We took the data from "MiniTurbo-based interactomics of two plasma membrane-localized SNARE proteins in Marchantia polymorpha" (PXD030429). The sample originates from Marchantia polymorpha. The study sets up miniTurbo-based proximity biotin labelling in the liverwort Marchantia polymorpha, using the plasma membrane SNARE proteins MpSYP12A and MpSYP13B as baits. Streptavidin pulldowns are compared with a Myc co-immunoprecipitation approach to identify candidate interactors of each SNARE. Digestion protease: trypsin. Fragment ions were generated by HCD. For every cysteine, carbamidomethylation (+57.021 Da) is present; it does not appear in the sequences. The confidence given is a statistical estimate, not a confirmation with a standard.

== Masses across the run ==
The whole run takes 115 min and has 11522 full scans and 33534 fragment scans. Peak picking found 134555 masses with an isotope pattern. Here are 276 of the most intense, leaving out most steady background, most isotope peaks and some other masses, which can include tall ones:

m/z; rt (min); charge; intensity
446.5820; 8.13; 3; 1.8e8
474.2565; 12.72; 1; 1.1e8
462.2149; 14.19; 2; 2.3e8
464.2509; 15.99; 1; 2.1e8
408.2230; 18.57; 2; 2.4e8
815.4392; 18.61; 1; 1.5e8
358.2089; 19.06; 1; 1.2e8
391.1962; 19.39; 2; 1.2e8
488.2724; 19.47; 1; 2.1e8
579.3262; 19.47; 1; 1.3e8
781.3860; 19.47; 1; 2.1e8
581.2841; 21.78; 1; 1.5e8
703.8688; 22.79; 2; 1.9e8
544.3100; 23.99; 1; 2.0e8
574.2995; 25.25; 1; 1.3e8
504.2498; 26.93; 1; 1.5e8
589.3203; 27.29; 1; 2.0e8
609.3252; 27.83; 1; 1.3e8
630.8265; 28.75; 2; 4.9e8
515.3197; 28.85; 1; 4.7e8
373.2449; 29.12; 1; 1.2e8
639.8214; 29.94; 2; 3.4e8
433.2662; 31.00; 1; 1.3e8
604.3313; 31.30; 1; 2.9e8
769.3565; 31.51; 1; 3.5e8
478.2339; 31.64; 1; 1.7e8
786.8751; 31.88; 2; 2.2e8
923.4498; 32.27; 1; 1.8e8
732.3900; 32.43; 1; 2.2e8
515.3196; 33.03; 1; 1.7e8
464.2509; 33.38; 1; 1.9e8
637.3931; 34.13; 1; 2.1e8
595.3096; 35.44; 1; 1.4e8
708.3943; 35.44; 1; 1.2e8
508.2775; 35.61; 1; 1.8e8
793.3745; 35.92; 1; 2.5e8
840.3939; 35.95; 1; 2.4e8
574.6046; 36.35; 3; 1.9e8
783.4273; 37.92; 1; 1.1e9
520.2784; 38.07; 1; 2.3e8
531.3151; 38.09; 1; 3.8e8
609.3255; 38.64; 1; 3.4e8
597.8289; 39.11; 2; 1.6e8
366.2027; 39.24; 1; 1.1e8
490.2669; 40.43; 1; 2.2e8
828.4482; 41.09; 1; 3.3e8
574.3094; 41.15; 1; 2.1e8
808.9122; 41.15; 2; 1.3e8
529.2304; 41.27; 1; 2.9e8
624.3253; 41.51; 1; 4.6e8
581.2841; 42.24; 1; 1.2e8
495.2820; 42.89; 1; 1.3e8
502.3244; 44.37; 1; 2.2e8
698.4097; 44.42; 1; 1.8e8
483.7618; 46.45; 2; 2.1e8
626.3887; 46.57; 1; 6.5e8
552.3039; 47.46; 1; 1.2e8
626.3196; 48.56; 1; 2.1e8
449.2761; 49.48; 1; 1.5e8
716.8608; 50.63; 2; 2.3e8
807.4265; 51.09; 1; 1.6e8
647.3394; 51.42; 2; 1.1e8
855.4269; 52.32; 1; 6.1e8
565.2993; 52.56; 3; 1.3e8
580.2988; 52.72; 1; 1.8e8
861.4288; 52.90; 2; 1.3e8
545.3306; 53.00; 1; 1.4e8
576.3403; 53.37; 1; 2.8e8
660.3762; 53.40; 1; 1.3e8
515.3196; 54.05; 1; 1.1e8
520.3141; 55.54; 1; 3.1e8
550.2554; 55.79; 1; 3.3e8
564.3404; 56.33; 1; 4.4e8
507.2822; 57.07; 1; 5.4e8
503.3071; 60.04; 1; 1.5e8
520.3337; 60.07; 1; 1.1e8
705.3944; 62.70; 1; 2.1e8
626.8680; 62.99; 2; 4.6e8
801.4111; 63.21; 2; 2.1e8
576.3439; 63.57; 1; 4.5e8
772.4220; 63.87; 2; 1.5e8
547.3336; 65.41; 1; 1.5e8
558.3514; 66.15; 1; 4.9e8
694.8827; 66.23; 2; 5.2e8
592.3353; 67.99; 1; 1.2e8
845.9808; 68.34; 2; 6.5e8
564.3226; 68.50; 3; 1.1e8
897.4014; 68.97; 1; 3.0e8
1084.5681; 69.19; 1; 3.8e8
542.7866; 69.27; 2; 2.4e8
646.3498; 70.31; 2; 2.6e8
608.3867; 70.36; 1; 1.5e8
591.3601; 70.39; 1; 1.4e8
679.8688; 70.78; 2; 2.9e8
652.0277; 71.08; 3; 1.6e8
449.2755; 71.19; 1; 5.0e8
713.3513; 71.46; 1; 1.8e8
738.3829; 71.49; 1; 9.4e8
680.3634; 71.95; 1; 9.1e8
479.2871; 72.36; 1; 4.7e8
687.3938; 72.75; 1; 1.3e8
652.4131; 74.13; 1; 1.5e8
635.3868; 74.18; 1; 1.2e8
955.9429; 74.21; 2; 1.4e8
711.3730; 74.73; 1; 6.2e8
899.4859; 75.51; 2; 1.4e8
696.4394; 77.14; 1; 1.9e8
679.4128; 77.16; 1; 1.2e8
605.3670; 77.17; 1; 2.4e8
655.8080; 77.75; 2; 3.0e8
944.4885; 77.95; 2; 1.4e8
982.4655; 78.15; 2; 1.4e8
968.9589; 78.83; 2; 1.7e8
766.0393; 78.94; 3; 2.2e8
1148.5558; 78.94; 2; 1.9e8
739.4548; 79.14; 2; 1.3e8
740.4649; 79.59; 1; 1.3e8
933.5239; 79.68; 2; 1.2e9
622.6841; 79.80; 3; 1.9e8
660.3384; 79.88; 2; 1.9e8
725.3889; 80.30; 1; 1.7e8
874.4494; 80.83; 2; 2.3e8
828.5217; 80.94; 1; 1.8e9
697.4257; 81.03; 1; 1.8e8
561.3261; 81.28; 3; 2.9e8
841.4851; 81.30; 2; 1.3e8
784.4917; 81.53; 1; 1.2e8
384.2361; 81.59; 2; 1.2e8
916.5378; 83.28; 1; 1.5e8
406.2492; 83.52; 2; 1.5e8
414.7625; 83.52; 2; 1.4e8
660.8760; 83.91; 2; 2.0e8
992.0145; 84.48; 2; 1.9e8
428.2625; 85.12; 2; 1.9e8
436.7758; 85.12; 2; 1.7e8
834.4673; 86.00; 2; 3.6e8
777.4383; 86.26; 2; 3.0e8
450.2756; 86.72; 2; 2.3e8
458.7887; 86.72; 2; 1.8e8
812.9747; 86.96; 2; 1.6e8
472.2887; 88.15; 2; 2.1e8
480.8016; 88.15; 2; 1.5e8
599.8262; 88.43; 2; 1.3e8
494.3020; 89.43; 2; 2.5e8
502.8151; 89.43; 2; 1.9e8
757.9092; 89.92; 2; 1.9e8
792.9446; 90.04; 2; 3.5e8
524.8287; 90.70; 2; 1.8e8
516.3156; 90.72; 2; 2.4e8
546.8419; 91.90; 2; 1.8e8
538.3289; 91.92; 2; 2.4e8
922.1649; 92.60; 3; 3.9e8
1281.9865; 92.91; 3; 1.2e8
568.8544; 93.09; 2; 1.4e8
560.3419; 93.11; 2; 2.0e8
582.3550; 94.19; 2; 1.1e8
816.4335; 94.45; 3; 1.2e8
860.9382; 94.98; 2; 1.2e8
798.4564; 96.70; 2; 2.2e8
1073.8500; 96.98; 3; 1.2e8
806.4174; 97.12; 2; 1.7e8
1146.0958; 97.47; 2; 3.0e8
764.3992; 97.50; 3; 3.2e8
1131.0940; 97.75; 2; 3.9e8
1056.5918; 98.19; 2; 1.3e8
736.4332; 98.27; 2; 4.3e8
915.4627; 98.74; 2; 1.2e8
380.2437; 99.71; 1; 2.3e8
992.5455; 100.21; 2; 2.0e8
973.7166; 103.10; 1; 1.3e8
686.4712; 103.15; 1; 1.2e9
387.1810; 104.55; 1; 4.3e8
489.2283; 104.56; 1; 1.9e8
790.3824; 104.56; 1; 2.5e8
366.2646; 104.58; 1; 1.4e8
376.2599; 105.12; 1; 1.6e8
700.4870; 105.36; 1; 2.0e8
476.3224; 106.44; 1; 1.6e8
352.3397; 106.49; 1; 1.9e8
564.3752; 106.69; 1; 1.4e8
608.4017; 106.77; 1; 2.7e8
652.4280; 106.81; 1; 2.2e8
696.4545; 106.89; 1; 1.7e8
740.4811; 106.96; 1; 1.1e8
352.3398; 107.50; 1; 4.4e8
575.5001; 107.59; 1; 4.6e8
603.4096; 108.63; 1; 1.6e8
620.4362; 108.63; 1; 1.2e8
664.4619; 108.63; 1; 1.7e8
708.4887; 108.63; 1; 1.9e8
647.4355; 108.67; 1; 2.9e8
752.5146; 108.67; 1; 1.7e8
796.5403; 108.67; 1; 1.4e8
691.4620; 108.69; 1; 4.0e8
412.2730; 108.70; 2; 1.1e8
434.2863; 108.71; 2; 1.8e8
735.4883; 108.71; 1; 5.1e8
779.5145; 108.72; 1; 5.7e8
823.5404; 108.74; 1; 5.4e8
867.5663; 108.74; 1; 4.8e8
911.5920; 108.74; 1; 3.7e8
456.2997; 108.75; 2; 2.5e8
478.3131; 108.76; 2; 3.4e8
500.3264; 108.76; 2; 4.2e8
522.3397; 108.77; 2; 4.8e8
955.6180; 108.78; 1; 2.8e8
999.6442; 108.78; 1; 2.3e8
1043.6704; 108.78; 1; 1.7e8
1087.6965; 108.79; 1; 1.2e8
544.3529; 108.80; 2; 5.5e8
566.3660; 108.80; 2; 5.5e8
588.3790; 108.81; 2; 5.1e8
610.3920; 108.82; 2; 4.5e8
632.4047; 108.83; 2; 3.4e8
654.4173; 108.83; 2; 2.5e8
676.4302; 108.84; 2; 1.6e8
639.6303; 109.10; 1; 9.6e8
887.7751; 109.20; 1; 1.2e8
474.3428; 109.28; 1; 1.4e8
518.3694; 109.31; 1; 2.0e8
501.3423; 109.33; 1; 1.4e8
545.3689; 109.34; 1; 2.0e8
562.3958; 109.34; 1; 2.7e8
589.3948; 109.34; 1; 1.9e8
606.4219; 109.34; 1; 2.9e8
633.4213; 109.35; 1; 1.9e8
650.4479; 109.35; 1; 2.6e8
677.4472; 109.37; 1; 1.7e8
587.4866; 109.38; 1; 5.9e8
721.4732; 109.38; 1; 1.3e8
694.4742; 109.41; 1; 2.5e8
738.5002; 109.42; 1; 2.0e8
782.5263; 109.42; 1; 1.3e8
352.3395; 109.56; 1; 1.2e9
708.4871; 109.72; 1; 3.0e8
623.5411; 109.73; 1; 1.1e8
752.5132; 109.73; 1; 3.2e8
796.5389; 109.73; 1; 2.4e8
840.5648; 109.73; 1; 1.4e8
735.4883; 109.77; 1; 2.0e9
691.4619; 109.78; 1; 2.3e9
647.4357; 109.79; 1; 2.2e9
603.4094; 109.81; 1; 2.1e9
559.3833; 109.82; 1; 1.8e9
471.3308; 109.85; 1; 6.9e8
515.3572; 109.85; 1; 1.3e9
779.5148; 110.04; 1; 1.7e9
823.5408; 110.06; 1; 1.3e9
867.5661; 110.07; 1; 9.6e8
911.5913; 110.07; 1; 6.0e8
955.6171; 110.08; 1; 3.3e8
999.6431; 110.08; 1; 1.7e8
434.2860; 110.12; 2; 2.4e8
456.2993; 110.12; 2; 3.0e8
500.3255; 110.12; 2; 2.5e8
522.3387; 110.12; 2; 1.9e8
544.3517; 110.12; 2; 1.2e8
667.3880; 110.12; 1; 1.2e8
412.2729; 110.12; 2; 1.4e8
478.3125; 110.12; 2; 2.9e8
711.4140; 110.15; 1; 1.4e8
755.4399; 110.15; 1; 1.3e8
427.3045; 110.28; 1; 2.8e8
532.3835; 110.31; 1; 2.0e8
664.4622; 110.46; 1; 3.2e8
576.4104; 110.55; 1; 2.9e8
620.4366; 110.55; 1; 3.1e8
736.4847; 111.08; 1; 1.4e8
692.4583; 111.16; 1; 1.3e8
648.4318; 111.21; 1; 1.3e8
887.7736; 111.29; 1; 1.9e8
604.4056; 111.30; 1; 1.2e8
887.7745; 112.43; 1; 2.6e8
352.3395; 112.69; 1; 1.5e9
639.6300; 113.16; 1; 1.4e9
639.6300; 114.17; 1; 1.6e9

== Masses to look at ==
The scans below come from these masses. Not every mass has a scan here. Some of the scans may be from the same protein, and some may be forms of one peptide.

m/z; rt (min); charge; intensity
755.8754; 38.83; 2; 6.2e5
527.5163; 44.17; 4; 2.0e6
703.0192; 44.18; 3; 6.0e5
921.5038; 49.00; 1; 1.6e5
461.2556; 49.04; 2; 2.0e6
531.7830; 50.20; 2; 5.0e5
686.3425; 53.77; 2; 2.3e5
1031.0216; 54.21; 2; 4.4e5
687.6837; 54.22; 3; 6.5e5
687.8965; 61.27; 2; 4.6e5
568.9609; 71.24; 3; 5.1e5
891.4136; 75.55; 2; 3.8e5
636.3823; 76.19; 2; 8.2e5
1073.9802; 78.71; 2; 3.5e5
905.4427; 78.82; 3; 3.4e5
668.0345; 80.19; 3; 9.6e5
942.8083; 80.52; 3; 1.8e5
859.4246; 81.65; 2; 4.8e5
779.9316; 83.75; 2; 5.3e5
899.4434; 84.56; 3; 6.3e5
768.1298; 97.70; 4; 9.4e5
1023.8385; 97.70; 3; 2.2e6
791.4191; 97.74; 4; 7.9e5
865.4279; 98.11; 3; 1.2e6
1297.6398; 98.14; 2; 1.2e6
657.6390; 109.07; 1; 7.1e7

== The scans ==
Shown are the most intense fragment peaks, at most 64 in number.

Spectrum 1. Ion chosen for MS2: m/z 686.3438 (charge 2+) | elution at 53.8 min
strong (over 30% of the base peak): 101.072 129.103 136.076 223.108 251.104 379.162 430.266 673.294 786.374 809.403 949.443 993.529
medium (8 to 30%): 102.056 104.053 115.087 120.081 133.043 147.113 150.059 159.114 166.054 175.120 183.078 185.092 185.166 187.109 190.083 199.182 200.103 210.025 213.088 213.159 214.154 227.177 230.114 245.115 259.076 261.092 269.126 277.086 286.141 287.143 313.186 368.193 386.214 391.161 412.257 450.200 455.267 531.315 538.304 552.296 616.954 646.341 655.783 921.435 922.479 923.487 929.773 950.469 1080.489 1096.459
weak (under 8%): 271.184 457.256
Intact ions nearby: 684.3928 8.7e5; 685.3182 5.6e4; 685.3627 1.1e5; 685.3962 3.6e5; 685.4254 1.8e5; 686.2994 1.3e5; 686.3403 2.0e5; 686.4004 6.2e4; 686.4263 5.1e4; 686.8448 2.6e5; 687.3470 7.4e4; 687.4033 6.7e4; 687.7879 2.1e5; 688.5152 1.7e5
Peak identities: y1 +K = 147.11, y4 +PSV = 430.27, y5 +T = 531.32, y6 +D = 646.34, y7 +Y = 809.40, y9 +AI = 993.53, b2 +SY = 251.10, b3 +Q = 379.16, b4 +A = 450.20, y1-H2O = 129.10, y4-H2O = 412.26, y10-H2O^2 = 552.30, a2 = 223.11, int(TPS) = 286.14, int(QAI) = 313.19, Q immonium = 101.07, Y immonium = 136.08
Likeliest peptide: SYQAIYDTPSVK
Probability: 0.99
Not ruled out: n/a

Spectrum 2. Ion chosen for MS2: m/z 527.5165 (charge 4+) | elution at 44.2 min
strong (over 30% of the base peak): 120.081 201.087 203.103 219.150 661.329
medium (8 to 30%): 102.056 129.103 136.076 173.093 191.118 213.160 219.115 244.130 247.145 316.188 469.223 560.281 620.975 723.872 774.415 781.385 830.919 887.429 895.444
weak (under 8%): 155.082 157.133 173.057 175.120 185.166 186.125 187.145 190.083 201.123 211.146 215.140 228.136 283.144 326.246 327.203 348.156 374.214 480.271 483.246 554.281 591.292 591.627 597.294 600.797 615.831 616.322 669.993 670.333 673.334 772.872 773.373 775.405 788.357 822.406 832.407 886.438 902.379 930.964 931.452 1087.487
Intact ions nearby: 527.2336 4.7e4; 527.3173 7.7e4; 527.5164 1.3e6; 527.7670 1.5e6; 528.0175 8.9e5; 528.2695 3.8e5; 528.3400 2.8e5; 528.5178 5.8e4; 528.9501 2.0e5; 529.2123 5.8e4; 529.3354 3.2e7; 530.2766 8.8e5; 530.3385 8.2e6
Peak identities: y1 +R = 175.12, y3 +QA = 374.21, y5 +GE = 560.28, y7 +IT = 774.42, y9^2 +GK = 480.27, y11^2 +RD = 615.83, y12^2 +D = 673.33, y14^2 +DT = 781.39, y15^2 +V = 830.92, y15^3 = 554.28, y16^2 +E = 895.44, y16^3 = 597.29, y17^2 +A = 930.96, y17^3 = 620.98, y18^3 +F = 669.99, b2 +VF = 247.15, b6 = 661.33, b13^2 = 723.87, b17^2 = 931.45, y14-NH3^2 = 772.87, y15-NH3^2 = 822.41, y16-H2O^2 = 886.44, a2 = 219.15, int(DG) = 173.06, int(AE-CO) = 173.09, int(GK) = 186.13, int(IT-CO) = 187.15, int(FA-CO) = 191.12, int(AE) = 201.09, int(IT) = 215.14, int(FA) = 219.12, int(FAE) = 348.16, E immonium = 102.06, F immonium = 120.08, y18^3+i = 670.33, y14-NH3^2+i = 773.37
Likeliest peptide: VFAEVDTDRDGKITGEQAR
Probability: 0.99
Not ruled out: n/a

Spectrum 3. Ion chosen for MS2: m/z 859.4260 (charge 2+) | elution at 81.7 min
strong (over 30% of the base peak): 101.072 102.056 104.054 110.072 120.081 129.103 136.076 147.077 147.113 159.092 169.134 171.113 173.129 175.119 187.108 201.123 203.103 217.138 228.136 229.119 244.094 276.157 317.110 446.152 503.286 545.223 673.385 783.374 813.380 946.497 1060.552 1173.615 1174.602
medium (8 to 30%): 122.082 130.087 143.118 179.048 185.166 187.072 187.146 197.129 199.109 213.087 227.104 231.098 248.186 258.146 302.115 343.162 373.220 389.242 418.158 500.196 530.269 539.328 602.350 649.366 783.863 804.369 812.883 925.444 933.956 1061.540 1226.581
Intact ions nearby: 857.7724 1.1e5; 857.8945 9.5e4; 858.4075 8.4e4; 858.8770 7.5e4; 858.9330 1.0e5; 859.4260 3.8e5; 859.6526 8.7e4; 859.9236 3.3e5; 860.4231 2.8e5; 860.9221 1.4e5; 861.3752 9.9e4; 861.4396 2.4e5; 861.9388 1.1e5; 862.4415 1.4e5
Peak identities: y1 +K = 147.11, y2 +E = 276.16, y3 +I = 389.24, y4 +N = 503.29, y5 +V = 602.35, y6 +A = 673.39, y8 +SW = 946.50, y9 +N = 1060.55, y10 +L = 1173.62, b3 +DSN = 317.11, b4 +E = 446.15, b5 +V = 545.22, y1-H2O = 129.10, y1-NH3 = 130.09, y2-H2O = 258.15, a4 = 418.16, int(NEV) = 343.16, E immonium = 102.06, W immonium = 159.09
Likeliest peptide: DSNEVLNSWAVNIEK
Probability: 0.99
Not ruled out: n/a

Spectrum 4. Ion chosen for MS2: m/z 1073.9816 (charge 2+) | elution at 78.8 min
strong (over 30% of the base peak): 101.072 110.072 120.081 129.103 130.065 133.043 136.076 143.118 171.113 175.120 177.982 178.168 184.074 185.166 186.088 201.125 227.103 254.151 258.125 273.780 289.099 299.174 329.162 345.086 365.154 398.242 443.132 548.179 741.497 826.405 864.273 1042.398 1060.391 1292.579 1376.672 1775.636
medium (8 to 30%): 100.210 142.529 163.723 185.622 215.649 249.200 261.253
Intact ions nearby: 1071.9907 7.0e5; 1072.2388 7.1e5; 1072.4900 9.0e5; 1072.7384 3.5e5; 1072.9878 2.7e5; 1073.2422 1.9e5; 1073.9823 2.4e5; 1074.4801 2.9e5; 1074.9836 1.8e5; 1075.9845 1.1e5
Peak identities: nothing assigned
Likeliest peptide: unknown

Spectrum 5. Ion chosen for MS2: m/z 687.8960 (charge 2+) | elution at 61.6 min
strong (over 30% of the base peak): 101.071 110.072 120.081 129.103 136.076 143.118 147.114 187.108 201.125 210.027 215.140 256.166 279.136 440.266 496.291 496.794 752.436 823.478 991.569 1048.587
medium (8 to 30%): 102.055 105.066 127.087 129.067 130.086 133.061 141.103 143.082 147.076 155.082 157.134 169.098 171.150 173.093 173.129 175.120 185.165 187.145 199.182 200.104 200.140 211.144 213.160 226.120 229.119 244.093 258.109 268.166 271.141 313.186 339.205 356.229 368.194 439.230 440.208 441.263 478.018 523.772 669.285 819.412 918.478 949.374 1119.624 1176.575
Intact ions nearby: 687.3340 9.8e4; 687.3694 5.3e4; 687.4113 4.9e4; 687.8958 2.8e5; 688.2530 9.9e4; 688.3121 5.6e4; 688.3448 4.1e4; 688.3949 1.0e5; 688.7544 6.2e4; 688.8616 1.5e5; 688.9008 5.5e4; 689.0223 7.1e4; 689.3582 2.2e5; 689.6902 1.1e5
Peak identities: y1 +R = 175.12, y4 +PAP = 440.27, y7 +AQI = 752.44, y8 +A = 823.48, y10 +PA = 991.57, y10^2 = 496.29, y11 +G = 1048.59, y12 +A = 1119.62, b2 +AA = 143.08, b3 +L = 256.17, int(AGP) = 226.12, int(AAQ) = 271.14, int(AQI) = 313.19, int(QIP) = 339.21, int(PAAAQ) = 439.23, Q immonium = 101.07, y10^2+i = 496.79
Likeliest peptide: AALAGPAAAQIPAPR
Probability: 0.99
Not ruled out: n/a

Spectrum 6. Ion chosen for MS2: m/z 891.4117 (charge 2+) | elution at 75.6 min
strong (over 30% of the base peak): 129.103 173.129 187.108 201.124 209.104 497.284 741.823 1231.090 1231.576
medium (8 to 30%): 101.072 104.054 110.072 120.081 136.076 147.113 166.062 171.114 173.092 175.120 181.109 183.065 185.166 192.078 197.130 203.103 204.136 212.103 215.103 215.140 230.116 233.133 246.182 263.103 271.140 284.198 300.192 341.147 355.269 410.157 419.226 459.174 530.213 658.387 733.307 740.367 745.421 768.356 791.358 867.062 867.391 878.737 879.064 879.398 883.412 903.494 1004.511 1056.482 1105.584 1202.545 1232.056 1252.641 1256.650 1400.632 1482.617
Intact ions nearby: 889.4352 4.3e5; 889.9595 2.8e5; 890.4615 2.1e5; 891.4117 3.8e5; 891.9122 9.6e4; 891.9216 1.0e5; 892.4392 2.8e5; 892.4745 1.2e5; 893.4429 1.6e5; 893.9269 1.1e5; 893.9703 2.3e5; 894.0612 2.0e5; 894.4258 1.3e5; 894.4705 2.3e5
Peak identities: y1 +K = 147.11, y2 +G = 204.14, y4 +SQ = 419.23, y7 +DWY = 883.41, y13 = 1482.62, y13^2 = 741.82, y14^2 +V = 791.36, b2 +SI = 201.12, b3 +V = 300.19, y1-H2O = 129.10, y2-NH3 = 187.11, y13-NH3^2 = 733.31, a2 = 173.13, int(PGG) = 212.10, int(PGGE) = 341.15, Q immonium = 101.07, M immonium = 104.05, Y immonium = 136.08
Likeliest peptide: SIVPGGEMQDWYSQGK
Probability: 0.90
Not ruled out: n/a

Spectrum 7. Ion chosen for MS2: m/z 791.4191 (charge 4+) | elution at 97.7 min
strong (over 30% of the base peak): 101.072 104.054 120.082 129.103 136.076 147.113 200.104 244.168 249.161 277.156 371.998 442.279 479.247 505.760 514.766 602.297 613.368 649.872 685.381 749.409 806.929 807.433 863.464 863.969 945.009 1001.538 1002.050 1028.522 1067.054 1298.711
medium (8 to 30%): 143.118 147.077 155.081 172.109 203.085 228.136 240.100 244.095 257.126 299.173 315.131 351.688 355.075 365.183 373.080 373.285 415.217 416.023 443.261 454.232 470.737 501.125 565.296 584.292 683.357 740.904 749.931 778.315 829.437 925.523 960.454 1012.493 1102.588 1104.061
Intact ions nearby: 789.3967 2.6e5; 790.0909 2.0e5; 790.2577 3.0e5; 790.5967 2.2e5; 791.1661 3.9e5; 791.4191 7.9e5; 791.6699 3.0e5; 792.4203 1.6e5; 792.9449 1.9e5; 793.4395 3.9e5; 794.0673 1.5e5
Peak identities: y1 +K = 147.11, y3 +LI = 373.29, y11 = 1298.71, y11^2 = 649.87, y12^2 +A = 685.38, y13^2 +Q = 749.41, y14^2 +D = 806.93, y15^2 +I = 863.46, y16^2 +Y = 945.01, y17^2 +L = 1001.54, y18^2 +M = 1067.05, y19^2 +A = 1102.59, b2 +QA = 200.10, b3 +V = 299.17, b6 +TAM = 602.30, b8 +VQ = 829.44, b10 +QA = 1028.52, y1-H2O = 129.10, y13-NH3^2 = 740.90, b5-NH3 = 454.23, b6-H2O = 584.29, b7-H2O = 683.36, a1 = 101.07, a2 = 172.11, int(AM) = 203.09, int(VQ) = 228.14, int(DQ) = 244.10, int(LY-CO) = 249.16, int(QQ) = 257.13, int(LY) = 277.16, int(DQA) = 315.13, M immonium = 104.05, Y immonium = 136.08, y14^2+i = 807.43, y15^2+i = 863.97
Likeliest peptide: QAVTAMVQQAMLYIDQAPDLDTRVELIK as its M+2 isotope
Probability: 0.99
Not ruled out: n/a

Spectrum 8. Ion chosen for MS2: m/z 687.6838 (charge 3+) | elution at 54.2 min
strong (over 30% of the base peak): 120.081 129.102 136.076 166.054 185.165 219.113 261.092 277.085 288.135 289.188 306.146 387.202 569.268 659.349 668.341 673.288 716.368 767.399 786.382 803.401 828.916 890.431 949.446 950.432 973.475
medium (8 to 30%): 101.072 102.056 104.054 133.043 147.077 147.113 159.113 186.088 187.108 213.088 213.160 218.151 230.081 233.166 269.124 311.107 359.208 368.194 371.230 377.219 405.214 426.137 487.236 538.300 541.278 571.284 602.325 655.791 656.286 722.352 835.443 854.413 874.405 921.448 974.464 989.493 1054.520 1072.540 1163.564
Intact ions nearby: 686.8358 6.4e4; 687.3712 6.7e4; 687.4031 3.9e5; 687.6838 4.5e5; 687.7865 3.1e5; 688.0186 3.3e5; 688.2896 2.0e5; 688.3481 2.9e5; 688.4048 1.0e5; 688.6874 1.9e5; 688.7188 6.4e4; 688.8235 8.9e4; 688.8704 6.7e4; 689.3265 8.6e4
Peak identities: y1 +K = 147.11, y2 +A = 218.15, y3 +A = 289.19, y8 = 602.33, y9 +G = 659.35, y10 +G = 716.37, y11 +S = 803.40, y12 +S = 890.43, y13 +V = 989.49, y22^2 = 828.92, b2 +FA = 219.11, b3 +S = 306.15, b4 +V = 405.21, b11 = 874.41, b12 +V = 973.48, b13 +V = 1072.54, y1-H2O = 129.10, y11-NH3 = 786.38, b3-H2O = 288.14, b4-H2O = 387.20, b6-H2O = 571.28, b13-H2O = 1054.52, a4 = 377.22, int(SV-CO) = 159.11, int(GGA) = 186.09, int(SV) = 187.11, F immonium = 120.08
Likeliest peptide: FASVPSGGGGGVVVSSGGGGGAAAAK
Probability: 0.99
Not ruled out: n/a

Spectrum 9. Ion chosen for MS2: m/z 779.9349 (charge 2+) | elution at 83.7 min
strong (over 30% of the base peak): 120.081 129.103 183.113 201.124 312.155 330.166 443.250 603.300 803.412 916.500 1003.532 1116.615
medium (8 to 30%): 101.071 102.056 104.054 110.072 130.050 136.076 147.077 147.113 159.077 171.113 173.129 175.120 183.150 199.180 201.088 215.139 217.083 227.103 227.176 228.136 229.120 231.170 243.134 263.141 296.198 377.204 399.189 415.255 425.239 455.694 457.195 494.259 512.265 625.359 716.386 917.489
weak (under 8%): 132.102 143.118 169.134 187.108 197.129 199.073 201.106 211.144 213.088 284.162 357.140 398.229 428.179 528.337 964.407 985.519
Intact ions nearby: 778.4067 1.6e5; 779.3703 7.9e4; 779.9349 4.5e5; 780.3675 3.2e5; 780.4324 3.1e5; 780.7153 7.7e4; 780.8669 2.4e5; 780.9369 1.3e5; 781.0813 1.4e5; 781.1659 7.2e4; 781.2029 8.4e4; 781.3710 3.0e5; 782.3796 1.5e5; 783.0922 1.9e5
Peak identities: y1 +K = 147.11, y3 +TE = 377.20, y5 +PE = 603.30, y6 +L = 716.39, y7 +S = 803.41, y8 +L = 916.50, y9 +S = 1003.53, y10 +L = 1116.62, b2 +LS = 201.12, b3 +E = 330.17, b4 +L = 443.25, y1-H2O = 129.10, y9-H2O = 985.52, b2-H2O = 183.11, b3-H2O = 312.16, b4-H2O = 425.24, b6-H2O = 625.36, a2 = 173.13, a4 = 415.26, int(LP-CO) = 183.15, int(SE-H2O) = 199.07, int(LL-CO) = 199.18, int(LP) = 211.14, int(EL-CO) = 215.14, int(SE) = 217.08, int(PE) = 227.10, int(LL) = 227.18, int(EL) = 243.13, int(PETE) = 457.20, E immonium = 102.06
Likeliest peptide: LSELLSLSLPETEK
Probability: 0.99
Not ruled out: n/a

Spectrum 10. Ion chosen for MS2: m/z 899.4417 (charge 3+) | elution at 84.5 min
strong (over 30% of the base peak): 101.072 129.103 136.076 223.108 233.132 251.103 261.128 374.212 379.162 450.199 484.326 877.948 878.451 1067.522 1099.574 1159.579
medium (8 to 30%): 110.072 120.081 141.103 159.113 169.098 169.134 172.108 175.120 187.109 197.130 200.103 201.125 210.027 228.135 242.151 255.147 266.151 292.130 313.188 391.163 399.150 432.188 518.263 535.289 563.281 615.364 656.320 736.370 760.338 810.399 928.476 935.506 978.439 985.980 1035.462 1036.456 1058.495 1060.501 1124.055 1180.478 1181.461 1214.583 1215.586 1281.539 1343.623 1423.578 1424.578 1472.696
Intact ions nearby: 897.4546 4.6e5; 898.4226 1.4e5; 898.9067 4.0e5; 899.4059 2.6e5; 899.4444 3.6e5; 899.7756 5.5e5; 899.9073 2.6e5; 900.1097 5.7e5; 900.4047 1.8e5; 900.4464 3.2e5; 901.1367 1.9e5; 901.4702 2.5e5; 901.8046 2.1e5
Relative to scan 1, this peptide measures about 1324.63 Da heavier. The peaks in common include that scan's b2, b3 and b4.
Peak identities: y1 +R = 175.12, y4 +PVL = 484.33, y5 +M = 615.36, y9 = 1099.57, y10 +D = 1214.58, y11 +E = 1343.62, y12^2 +K = 736.37, y15^2 +PSV = 877.95, y16^2 +T = 928.48, y17^2 +D = 985.98, y18^2 +Y = 1067.52, y19^2 +I = 1124.06, y20^2 +A = 1159.58, b2 +SY = 251.10, b3 +Q = 379.16, b4 +A = 450.20, b5 +I = 563.28, b4-H2O = 432.19, a2 = 223.11, a5 = 535.29, int(SV-CO) = 159.11, int(SV-H2O) = 169.10, int(PV-CO) = 169.13, int(QA-CO) = 172.11, int(SV) = 187.11, int(PV) = 197.13, int(QA) = 200.10, int(YQ) = 292.13, int(QAI) = 313.19, Q immonium = 101.07, Y immonium = 136.08, y15^2+i = 878.45, y10+i = 1215.59
Likeliest peptide: SYQAIYDTPSVKEDPSNWMPVLR
Probability: 0.99
Not ruled out: n/a

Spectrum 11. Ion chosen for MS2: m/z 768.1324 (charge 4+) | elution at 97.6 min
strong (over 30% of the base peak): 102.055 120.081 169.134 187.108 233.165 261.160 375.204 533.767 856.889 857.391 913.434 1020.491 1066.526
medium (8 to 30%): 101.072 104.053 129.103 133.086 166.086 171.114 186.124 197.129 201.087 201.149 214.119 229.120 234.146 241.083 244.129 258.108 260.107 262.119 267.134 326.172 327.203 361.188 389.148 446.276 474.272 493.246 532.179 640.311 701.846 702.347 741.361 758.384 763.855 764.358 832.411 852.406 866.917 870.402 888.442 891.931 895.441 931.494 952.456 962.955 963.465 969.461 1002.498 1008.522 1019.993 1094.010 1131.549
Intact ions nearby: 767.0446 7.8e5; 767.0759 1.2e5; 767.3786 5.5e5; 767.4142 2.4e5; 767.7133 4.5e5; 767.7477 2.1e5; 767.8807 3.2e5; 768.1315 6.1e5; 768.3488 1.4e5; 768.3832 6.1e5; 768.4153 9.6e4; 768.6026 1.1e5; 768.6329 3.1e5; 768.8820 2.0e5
Peak identities: y2 +SK = 234.15, y5 +GAM = 493.25, y6 +F = 640.31, y7 +T = 741.36, y8 +E = 870.40, y9 +V = 969.46, y10 +P = 1066.53, y10^2 = 533.77, b7 = 832.41, b8 +V = 931.49, b10 +AE = 1131.55, b13^2 +AAE = 701.85, b14^2 +L = 758.38, b17^2 +MQE = 952.46, y1-H2O = 129.10, y8-H2O = 852.41, int(GAM) = 260.11, int(EVP) = 326.17, int(GFVA) = 375.20, int(MQE) = 389.15, Q immonium = 101.07, E immonium = 102.06, M immonium = 104.05, F immonium = 120.08, b13^2+i = 702.35
Likeliest peptide: IKEEQGFVAEAAELMQEVPVETFGAMSK as its M+1 isotope
Probability: 0.90
Not ruled out: n/a

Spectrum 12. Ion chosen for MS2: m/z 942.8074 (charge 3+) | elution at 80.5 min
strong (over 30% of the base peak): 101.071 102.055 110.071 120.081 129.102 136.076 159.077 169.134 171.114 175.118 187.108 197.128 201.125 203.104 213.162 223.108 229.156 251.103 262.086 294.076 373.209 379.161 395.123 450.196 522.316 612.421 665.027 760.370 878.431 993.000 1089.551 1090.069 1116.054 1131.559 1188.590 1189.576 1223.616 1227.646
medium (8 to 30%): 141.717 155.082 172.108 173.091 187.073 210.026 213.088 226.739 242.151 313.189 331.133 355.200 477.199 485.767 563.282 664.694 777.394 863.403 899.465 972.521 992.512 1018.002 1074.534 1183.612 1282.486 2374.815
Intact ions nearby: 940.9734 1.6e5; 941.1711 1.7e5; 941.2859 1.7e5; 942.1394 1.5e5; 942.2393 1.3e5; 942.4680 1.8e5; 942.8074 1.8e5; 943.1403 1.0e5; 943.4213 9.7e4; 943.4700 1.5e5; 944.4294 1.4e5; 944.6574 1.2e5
Peak identities: y5 = 612.42, y10 = 1227.65, y17^2 = 992.51, y19^2 +YD = 1131.56, y21^2 +AI = 1223.62, b2 +SY = 251.10, b3 +Q = 379.16, b4 +A = 450.20, b5 +I = 563.28, y1-H2O = 129.10, a2 = 223.11, int(YDTP) = 477.20, Q immonium = 101.07, E immonium = 102.06, Y immonium = 136.08
Likeliest peptide: SYQAIYDTPSVKEDPSNWMPVLRK as its M+2 isotope
Probability: 0.90
Not ruled out: n/a

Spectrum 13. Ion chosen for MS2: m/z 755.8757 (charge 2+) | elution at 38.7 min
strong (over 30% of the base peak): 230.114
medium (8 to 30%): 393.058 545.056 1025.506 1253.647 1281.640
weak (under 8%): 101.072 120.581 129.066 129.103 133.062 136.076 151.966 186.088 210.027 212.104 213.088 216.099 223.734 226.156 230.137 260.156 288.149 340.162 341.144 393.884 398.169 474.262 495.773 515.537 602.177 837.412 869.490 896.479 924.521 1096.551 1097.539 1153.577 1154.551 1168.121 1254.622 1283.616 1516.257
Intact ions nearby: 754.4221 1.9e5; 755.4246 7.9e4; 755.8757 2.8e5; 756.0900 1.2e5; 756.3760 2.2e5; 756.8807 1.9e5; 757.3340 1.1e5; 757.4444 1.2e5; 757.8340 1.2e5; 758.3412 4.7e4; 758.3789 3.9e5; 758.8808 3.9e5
Peak identities: y1 +N = 133.06, y2 +P = 230.11, b2 +RM = 288.15, b9 = 896.48, b11 +EA = 1096.55, b12 +G = 1153.58, b13 +Q = 1281.64, y2-H2O = 212.10, y2-NH3 = 213.09, y3-H2O = 340.16, y3-NH3 = 341.14, y4-NH3 = 398.17, a2 = 260.16, a13 = 1253.65, int(GA) = 129.07, int(QG) = 186.09, Q immonium = 101.07
Likeliest peptide: RMPVQGAGVEAGQPN
Probability: 0.99
Not ruled out: n/a

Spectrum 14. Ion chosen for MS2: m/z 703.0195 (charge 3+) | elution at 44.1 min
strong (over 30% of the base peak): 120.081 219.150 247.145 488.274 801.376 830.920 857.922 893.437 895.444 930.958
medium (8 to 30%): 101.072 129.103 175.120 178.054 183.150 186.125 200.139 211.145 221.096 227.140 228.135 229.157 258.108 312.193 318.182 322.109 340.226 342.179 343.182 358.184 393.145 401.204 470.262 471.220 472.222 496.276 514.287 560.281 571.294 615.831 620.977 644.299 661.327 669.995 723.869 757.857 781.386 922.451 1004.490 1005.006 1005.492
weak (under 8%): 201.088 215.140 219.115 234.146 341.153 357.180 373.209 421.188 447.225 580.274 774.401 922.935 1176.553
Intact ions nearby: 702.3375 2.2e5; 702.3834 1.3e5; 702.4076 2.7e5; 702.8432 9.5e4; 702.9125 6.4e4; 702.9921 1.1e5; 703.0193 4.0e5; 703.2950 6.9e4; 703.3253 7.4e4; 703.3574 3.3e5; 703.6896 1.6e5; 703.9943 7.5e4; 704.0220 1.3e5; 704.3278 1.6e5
The same neutral mass as scan 2, at another charge and at about the same time. Recurring here: scan 2's y5, y11^2, y14^2, y15^2, y16^2, y17^2, y17^3 and y18^3.
Peak identities: y1 +R = 175.12, y5 = 560.28, y11^2 = 615.83, y14^2 +DTD = 781.39, y15^2 +V = 830.92, y16^2 +E = 895.44, y17^2 +A = 930.96, y17^3 = 620.98, y18^2 +F = 1004.49, y18^3 = 670.00, b2 +VF = 247.15, b3 +A = 318.18, b4 +E = 447.23, b6 +VD = 661.33, b13^2 = 723.87, y6-NH3 = 644.30, b17-H2O^2 = 922.45, b17-NH3^2 = 922.94, a2 = 219.15, int(GK) = 186.13, int(AE) = 201.09, int(IT) = 215.14, int(FA) = 219.12, int(EQ) = 258.11, int(ITGE) = 401.20, Q immonium = 101.07, F immonium = 120.08
Likeliest peptide: VFAEVDTDRDGKITGEQAR
Probability: 0.99
Not ruled out: n/a

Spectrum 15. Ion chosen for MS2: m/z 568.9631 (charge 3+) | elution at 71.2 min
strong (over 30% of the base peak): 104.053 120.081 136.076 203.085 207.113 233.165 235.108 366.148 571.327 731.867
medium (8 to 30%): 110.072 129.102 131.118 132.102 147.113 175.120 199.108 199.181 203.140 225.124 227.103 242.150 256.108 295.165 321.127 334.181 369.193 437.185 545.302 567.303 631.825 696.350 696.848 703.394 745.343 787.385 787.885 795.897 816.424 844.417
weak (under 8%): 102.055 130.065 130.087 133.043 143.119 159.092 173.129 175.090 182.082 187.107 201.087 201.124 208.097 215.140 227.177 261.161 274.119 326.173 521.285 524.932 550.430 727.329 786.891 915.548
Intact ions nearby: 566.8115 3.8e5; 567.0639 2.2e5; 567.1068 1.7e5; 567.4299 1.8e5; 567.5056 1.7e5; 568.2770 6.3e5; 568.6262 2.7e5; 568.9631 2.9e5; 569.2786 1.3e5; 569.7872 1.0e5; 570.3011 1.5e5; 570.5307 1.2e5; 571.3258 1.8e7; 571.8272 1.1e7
Peak identities: y1 +R = 175.12, y4 +IQE = 545.30, y6 +RD = 816.42, y9^2 +AVF = 567.30, y10^2 +E = 631.83, y11^2 +E = 696.35, y12^2 +A = 731.87, y13^2 +Q = 795.90, b2 +LQ = 242.15, y3-NH3^2 = 208.10, y13-H2O^2 = 786.89, y13-NH3^2 = 787.39, b2-NH3 = 225.12, E immonium = 102.06, F immonium = 120.08, y11^2+i = 696.85, y13-NH3^2+i = 787.89
Likeliest peptide: LQAEEAVFRDIQER as its M+1 isotope
Probability: 0.99
Not ruled out: n/a

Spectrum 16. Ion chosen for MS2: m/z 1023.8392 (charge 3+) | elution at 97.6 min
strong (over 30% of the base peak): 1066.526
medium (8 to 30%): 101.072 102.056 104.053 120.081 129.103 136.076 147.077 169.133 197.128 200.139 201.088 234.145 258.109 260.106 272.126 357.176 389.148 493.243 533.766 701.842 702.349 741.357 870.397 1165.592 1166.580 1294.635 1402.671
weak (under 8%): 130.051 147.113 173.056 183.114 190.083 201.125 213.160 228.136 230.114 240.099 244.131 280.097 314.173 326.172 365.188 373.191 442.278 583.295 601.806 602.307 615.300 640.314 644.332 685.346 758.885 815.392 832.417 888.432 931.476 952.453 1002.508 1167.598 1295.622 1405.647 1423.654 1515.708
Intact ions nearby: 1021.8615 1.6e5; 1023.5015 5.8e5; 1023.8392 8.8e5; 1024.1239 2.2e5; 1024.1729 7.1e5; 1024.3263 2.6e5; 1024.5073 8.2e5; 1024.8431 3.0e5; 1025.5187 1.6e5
Peak identities: y1 +K = 147.11, y2 +S = 234.15, y3 +M = 365.19, y5 +GA = 493.24, y6 +F = 640.31, y7 +T = 741.36, y8 +E = 870.40, y10 +PV = 1066.53, y10^2 = 533.77, y11 +V = 1165.59, y11^2 = 583.30, y12 +E = 1294.64, b6 = 685.35, b7 +F = 832.42, b8 +V = 931.48, b9 +A = 1002.51, b11^2 +EA = 601.81, b13 +AE = 1402.67, b13^2 = 701.84, b17^2 = 952.45, y1-H2O = 129.10, y13-NH3 = 1405.65, b7-NH3 = 815.39, int(VP-CO) = 169.13, int(VP) = 197.13, int(AE) = 201.09, int(EQ-CO) = 230.11, int(EQ-H2O) = 240.10, int(EQ) = 258.11, int(MQ) = 260.11, int(AEA) = 272.13, int(AEL) = 314.17, int(EVP) = 326.17, int(QEV) = 357.18, int(LMQ) = 373.19, int(MQE) = 389.15, Q immonium = 101.07, E immonium = 102.06, M immonium = 104.05, F immonium = 120.08, b11^2+i = 602.31, b13^2+i = 702.35
Likeliest peptide: IKEEQGFVAEAAELMQEVPVETFGAMSK as its M+1 isotope
Probability: 0.98
Not ruled out: n/a

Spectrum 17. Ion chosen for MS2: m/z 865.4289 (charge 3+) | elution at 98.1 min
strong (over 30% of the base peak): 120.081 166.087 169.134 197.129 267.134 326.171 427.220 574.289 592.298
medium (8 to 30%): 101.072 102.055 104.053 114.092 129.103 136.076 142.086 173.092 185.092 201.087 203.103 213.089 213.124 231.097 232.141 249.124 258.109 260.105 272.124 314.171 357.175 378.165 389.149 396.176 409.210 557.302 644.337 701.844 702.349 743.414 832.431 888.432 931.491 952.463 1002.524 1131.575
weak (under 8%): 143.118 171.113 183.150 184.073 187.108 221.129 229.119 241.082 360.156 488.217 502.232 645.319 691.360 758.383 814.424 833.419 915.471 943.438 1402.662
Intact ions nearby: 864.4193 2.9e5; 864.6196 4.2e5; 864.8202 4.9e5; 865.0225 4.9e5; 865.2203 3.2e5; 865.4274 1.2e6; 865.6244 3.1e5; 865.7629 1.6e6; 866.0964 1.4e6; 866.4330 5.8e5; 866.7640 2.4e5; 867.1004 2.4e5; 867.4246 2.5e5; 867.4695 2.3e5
Peak identities: y1 +F = 166.09, y2 +T = 267.13, y3 +E = 396.18, y5 +PV = 592.30, y6 +V = 691.36, b7 = 832.43, b8 +V = 931.49, b9 +A = 1002.52, b10 +E = 1131.58, b13 +AAE = 1402.66, b13^2 = 701.84, b14^2 +L = 758.38, b17^2 +MQE = 952.46, y2-H2O = 249.12, y3-H2O = 378.17, y5-H2O = 574.29, b7-H2O = 814.42, b17-H2O^2 = 943.44, int(VA-CO) = 143.12, int(VP-CO) = 169.13, int(VA) = 171.11, int(AE-CO) = 173.09, int(VP) = 197.13, int(AE) = 201.09, int(ET-CO) = 203.10, int(ET-H2O) = 213.09, int(EV) = 229.12, int(ET) = 231.10, int(EQ) = 258.11, int(MQ) = 260.11, int(AEA) = 272.12, int(AEL) = 314.17, int(EVP) = 326.17, int(QEV) = 357.18, int(MQE) = 389.15, int(PVET) = 427.22, int(MQEV) = 488.22, int(ELMQ) = 502.23, Q immonium = 101.07, E immonium = 102.06, M immonium = 104.05, F immonium = 120.08, b13^2+i = 702.35
Likeliest peptide: IKEEQGFVAEAAELMQEVPVETF
Probability: 0.99
Not ruled out: n/a

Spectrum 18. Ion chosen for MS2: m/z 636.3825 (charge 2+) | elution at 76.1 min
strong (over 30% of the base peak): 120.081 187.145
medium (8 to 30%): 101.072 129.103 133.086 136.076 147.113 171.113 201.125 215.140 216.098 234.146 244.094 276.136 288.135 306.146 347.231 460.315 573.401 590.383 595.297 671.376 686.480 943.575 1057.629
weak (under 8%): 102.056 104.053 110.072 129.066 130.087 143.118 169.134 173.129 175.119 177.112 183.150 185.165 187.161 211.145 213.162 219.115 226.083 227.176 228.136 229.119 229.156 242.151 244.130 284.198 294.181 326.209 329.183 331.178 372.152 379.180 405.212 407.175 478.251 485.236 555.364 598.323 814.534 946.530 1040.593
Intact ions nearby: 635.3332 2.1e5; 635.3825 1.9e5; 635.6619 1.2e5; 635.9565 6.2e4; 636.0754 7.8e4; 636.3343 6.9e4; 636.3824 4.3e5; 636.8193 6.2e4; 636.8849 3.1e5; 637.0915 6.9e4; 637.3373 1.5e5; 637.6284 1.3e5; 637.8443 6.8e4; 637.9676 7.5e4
Peak identities: y1 +K = 147.11, y2 +S = 234.15, y3 +L = 347.23, y4 +L = 460.32, y5 +I = 573.40, y6 +I = 686.48, y7 +Q = 814.53, y8 +E = 943.58, y9 +N = 1057.63, b2 +TL = 215.14, b3 +N = 329.18, y1-H2O = 129.10, y1-NH3 = 130.09, y9-NH3 = 1040.59, a2 = 187.15, int(LS-CO) = 173.13, int(LS) = 201.13, int(NE-CO) = 216.10, int(NE-H2O) = 226.08, int(II) = 227.18, int(LN) = 228.14, int(QI) = 242.15, int(NE) = 244.09, int(NEQ) = 372.15, int(LNEQ) = 485.24, Q immonium = 101.07, E immonium = 102.06
Likeliest peptide: TLNEQIILLSK
Probability: 0.99
Not ruled out: n/a

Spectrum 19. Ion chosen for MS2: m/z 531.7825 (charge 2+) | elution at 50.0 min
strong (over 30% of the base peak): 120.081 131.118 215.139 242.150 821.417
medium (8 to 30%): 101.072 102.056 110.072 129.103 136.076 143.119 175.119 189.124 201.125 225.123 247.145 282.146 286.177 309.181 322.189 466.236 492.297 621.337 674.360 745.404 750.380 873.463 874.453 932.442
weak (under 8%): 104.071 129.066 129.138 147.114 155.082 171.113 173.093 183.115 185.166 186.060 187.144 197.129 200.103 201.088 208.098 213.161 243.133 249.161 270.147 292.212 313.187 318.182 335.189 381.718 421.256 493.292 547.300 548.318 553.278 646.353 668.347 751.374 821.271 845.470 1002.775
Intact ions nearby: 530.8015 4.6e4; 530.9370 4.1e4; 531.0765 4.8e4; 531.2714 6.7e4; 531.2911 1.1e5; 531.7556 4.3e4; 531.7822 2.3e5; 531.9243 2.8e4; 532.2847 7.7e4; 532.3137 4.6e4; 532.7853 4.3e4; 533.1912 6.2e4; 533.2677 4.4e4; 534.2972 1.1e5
Peak identities: y1 +R = 175.12, y2 +F = 322.19, y3 +V = 421.26, y4 +A = 492.30, y5 +E = 621.34, y6 +E = 750.38, y7 +A = 821.42, b2 +LQ = 242.15, b3 +A = 313.19, y8-NH3 = 932.44, y8-H2O^2 = 466.24, b2-NH3 = 225.12, int(AV-CO) = 143.12, int(AV) = 171.11, int(AE-CO) = 173.09, int(QA) = 200.10, int(AE) = 201.09, int(VF) = 247.15, int(AVF) = 318.18, Q immonium = 101.07, E immonium = 102.06, F immonium = 120.08
Likeliest peptide: LQAEEAVFR
Probability: 0.99
Not ruled out: n/a

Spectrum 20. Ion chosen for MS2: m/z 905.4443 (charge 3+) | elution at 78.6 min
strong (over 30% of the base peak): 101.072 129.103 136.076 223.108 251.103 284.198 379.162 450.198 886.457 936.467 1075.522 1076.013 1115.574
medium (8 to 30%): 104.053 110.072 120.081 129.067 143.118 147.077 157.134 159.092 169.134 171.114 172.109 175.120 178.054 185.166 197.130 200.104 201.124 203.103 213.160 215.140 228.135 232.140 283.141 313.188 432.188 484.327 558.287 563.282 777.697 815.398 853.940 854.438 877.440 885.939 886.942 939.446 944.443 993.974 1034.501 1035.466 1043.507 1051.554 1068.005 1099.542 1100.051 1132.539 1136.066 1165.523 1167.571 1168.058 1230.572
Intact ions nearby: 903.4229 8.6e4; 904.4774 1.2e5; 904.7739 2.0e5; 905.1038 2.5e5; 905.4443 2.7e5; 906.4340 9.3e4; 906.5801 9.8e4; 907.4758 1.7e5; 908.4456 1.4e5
Peak identities: y1 +R = 175.12, y4 +PVL = 484.33, y9 = 1115.57, y9^2 = 558.29, y10 +D = 1230.57, y15^2 = 885.94, y16^2 +T = 936.47, y17^2 +D = 993.97, y18^2 +Y = 1075.52, y20^2 +AI = 1167.57, b2 +SY = 251.10, b3 +Q = 379.16, b4 +A = 450.20, b5 +I = 563.28, y15-NH3^2 = 877.44, b4-H2O = 432.19, b17-H2O^2 = 939.45, a2 = 223.11, int(PV-CO) = 169.13, int(QA-CO) = 172.11, int(VL-CO) = 185.17, int(PV) = 197.13, int(QA) = 200.10, int(VL) = 213.16, int(QAI) = 313.19, Q immonium = 101.07, M immonium = 104.05, Y immonium = 136.08, W immonium = 159.09
Likeliest peptide: SYQAIYDTPSVKEDPSNWM(+15.99)PVLR as its M+2 isotope
Probability: 0.99
Not ruled out: n/a

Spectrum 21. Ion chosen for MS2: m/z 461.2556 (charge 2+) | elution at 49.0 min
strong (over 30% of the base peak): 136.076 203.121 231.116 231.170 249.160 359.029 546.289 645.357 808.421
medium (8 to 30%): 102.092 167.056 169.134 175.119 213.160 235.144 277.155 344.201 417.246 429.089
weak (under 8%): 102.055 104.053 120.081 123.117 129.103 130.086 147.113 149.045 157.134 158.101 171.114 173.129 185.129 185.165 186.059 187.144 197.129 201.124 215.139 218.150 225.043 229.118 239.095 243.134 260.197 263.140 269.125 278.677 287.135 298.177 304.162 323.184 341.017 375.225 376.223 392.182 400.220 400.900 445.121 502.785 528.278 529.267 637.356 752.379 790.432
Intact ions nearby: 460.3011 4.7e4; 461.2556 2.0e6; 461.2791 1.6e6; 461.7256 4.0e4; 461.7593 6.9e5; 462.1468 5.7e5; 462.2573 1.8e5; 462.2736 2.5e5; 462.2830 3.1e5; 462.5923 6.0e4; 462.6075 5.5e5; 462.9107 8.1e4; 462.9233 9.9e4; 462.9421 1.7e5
Peak identities: y1 +R = 175.12, y2 +E = 304.16, y3 +I = 417.25, y4 +E = 546.29, y5 +V = 645.36, y5^2 = 323.18, y6 +Y = 808.42, b2 +IY = 277.16, b3 +V = 376.22, y2-NH3 = 287.14, y3-NH3 = 400.22, y4-H2O = 528.28, y4-NH3 = 529.27, a2 = 249.16, int(VE-CO) = 201.12, int(EI-CO) = 215.14, int(VE) = 229.12, int(YV-CO) = 235.14, int(EI) = 243.13, int(YV) = 263.14, int(YVE) = 392.18, E immonium = 102.06, Y immonium = 136.08
Likeliest peptide: IYVEIER
Probability: 0.95
Not ruled out: n/a

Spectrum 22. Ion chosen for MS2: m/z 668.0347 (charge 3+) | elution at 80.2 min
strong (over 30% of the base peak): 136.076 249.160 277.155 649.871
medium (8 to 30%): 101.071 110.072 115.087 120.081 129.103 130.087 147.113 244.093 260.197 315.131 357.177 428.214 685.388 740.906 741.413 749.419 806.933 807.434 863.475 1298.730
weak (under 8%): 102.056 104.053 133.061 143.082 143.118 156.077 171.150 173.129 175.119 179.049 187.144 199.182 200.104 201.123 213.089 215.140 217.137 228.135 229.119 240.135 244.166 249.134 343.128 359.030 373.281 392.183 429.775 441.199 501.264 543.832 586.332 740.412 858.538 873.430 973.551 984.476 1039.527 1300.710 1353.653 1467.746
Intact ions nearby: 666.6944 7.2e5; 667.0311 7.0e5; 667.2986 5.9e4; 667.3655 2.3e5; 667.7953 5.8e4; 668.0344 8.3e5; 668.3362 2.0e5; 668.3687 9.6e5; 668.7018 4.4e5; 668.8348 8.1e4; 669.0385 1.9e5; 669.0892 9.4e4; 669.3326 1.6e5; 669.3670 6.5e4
Peak identities: y1 +K = 147.11, y2 +I = 260.20, y3 +L = 373.28, y3^2 = 187.14, y7 = 858.54, y7^2 = 429.78, y9^2 +LD = 543.83, y11 +PD = 1298.73, y11^2 = 649.87, y12^2 +A = 685.39, y13^2 +Q = 749.42, y14^2 +D = 806.93, y15^2 +I = 863.48, b2 +LY = 277.16, y1-H2O = 129.10, y1-NH3 = 130.09, y13-H2O^2 = 740.41, y13-NH3^2 = 740.91, a2 = 249.16, int(QA) = 200.10, int(ID-CO) = 201.12, int(PD) = 213.09, int(ID) = 229.12, int(DQ) = 244.09, int(DQA) = 315.13, int(IDQ) = 357.18, int(YID) = 392.18, int(IDQA) = 428.21, int(PDLD) = 441.20, Q immonium = 101.07, E immonium = 102.06, Y immonium = 136.08, y13-NH3^2+i = 741.41, y14^2+i = 807.43
Likeliest peptide: LYIDQAPDLDTRVELIK
Probability: 0.99
Not ruled out: n/a

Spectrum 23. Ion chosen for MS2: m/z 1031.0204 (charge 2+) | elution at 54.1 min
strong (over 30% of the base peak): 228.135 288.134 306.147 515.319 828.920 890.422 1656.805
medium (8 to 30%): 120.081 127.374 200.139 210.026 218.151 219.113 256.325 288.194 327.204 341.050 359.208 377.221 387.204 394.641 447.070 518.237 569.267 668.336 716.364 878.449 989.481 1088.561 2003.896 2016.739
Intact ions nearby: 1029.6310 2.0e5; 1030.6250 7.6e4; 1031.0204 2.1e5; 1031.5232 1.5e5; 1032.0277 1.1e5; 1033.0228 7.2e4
Same neutral mass as scan 8, in a different charge state and at about the same time. The peaks in common include scan 8's b2, b3, y2, y10, y12, y13 and y22^2.
Peak identities: y2 +AK = 218.15, y10 = 716.36, y12 +SS = 890.42, y13 +V = 989.48, y14 +V = 1088.56, y22 = 1656.81, y22^2 = 828.92, y23^2 +V = 878.45, b2 +FA = 219.11, b3 +S = 306.15, y2-H2O = 200.14, b3-H2O = 288.13, b4-H2O = 387.20, F immonium = 120.08
Likeliest peptide: FASVPSGGGGGVVVSSGGGGGAAAAK
Probability: 0.90
Not ruled out: n/a

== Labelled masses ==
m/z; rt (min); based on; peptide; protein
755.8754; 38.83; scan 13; RMPVQGAGVEAGQPN; Uncharacterized protein (A0A176WRV2)
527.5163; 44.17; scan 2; VFAEVDTDRDGKITGEQAR; Uncharacterized protein (A0A176WRV2)
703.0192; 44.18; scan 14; VFAEVDTDRDGKITGEQAR; Uncharacterized protein (A0A176WRV2)
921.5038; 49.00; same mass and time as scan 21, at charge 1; IYVEIER; PCI domain-containing protein (A0A176W226)
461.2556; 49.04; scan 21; IYVEIER; PCI domain-containing protein (A0A176W226)
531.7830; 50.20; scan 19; LQAEEAVFR; Uncharacterized protein (A0A176WRV2)
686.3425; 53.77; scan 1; SYQAIYDTPSVK; PCI domain-containing protein (A0A176W226)
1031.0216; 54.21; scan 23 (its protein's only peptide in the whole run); FASVPSGGGGGVVVSSGGGGGAAAAK; Uncharacterized protein (A0A176VYG5) (rests on one peptide)
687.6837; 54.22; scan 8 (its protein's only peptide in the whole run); FASVPSGGGGGVVVSSGGGGGAAAAK; Uncharacterized protein (A0A176VYG5) (rests on one peptide)
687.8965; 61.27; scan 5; AALAGPAAAQIPAPR; Uncharacterized protein (A0A176WRV2)
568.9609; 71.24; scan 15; LQAEEAVFRDIQER as its M+1 isotope; Uncharacterized protein (A0A176WRV2)
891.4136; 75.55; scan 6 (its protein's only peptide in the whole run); SIVPGGEMQDWYSQGK; Uncharacterized protein (A0A176VG97) (rests on one peptide)
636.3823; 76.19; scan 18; TLNEQIILLSK; PCI domain-containing protein (A0A176W226)
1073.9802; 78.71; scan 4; no label; -
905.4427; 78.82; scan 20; SYQAIYDTPSVKEDPSNWM(+15.99)PVLR as its M+2 isotope; PCI domain-containing protein (A0A176W226)
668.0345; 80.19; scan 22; LYIDQAPDLDTRVELIK; PCI domain-containing protein (A0A176W226)
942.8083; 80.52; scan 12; SYQAIYDTPSVKEDPSNWMPVLRK as its M+2 isotope; PCI domain-containing protein (A0A176W226)
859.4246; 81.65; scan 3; DSNEVLNSWAVNIEK; PCI domain-containing protein (A0A176W226)
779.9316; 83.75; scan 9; LSELLSLSLPETEK; PCI domain-containing protein (A0A176W226)
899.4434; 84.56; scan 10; SYQAIYDTPSVKEDPSNWMPVLR; PCI domain-containing protein (A0A176W226)
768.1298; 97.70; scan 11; IKEEQGFVAEAAELMQEVPVETFGAMSK as its M+1 isotope; PCI domain-containing protein (A0A176W226)
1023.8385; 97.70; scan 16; IKEEQGFVAEAAELMQEVPVETFGAMSK as its M+1 isotope; PCI domain-containing protein (A0A176W226)
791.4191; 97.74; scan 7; QAVTAMVQQAMLYIDQAPDLDTRVELIK as its M+2 isotope; PCI domain-containing protein (A0A176W226)
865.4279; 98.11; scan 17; IKEEQGFVAEAAELMQEVPVETF; PCI domain-containing protein (A0A176W226)
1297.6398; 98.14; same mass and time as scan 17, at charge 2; IKEEQGFVAEAAELMQEVPVETF; PCI domain-containing protein (A0A176W226)
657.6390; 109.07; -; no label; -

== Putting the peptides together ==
- Scans 1, 3, 7, 9, 10, 11, 12, 16, 17, 18, 20, 21 and 22: 11 peptides of PCI domain-containing protein (AXG93_900s1060, A0A176W226). These scans cover residues 199-209, 216-243, 253-259, 269-296, 386-409, 511-524 and 553-567 of its 593 residues.
- Scans 2, 5, 13, 14, 15 and 19: 5 peptides of Uncharacterized protein (AXG93_1864s1440, A0A176WRV2). These scans cover residues 84-98, 367-385, 508-522 and 652-665 of its 1156 residues.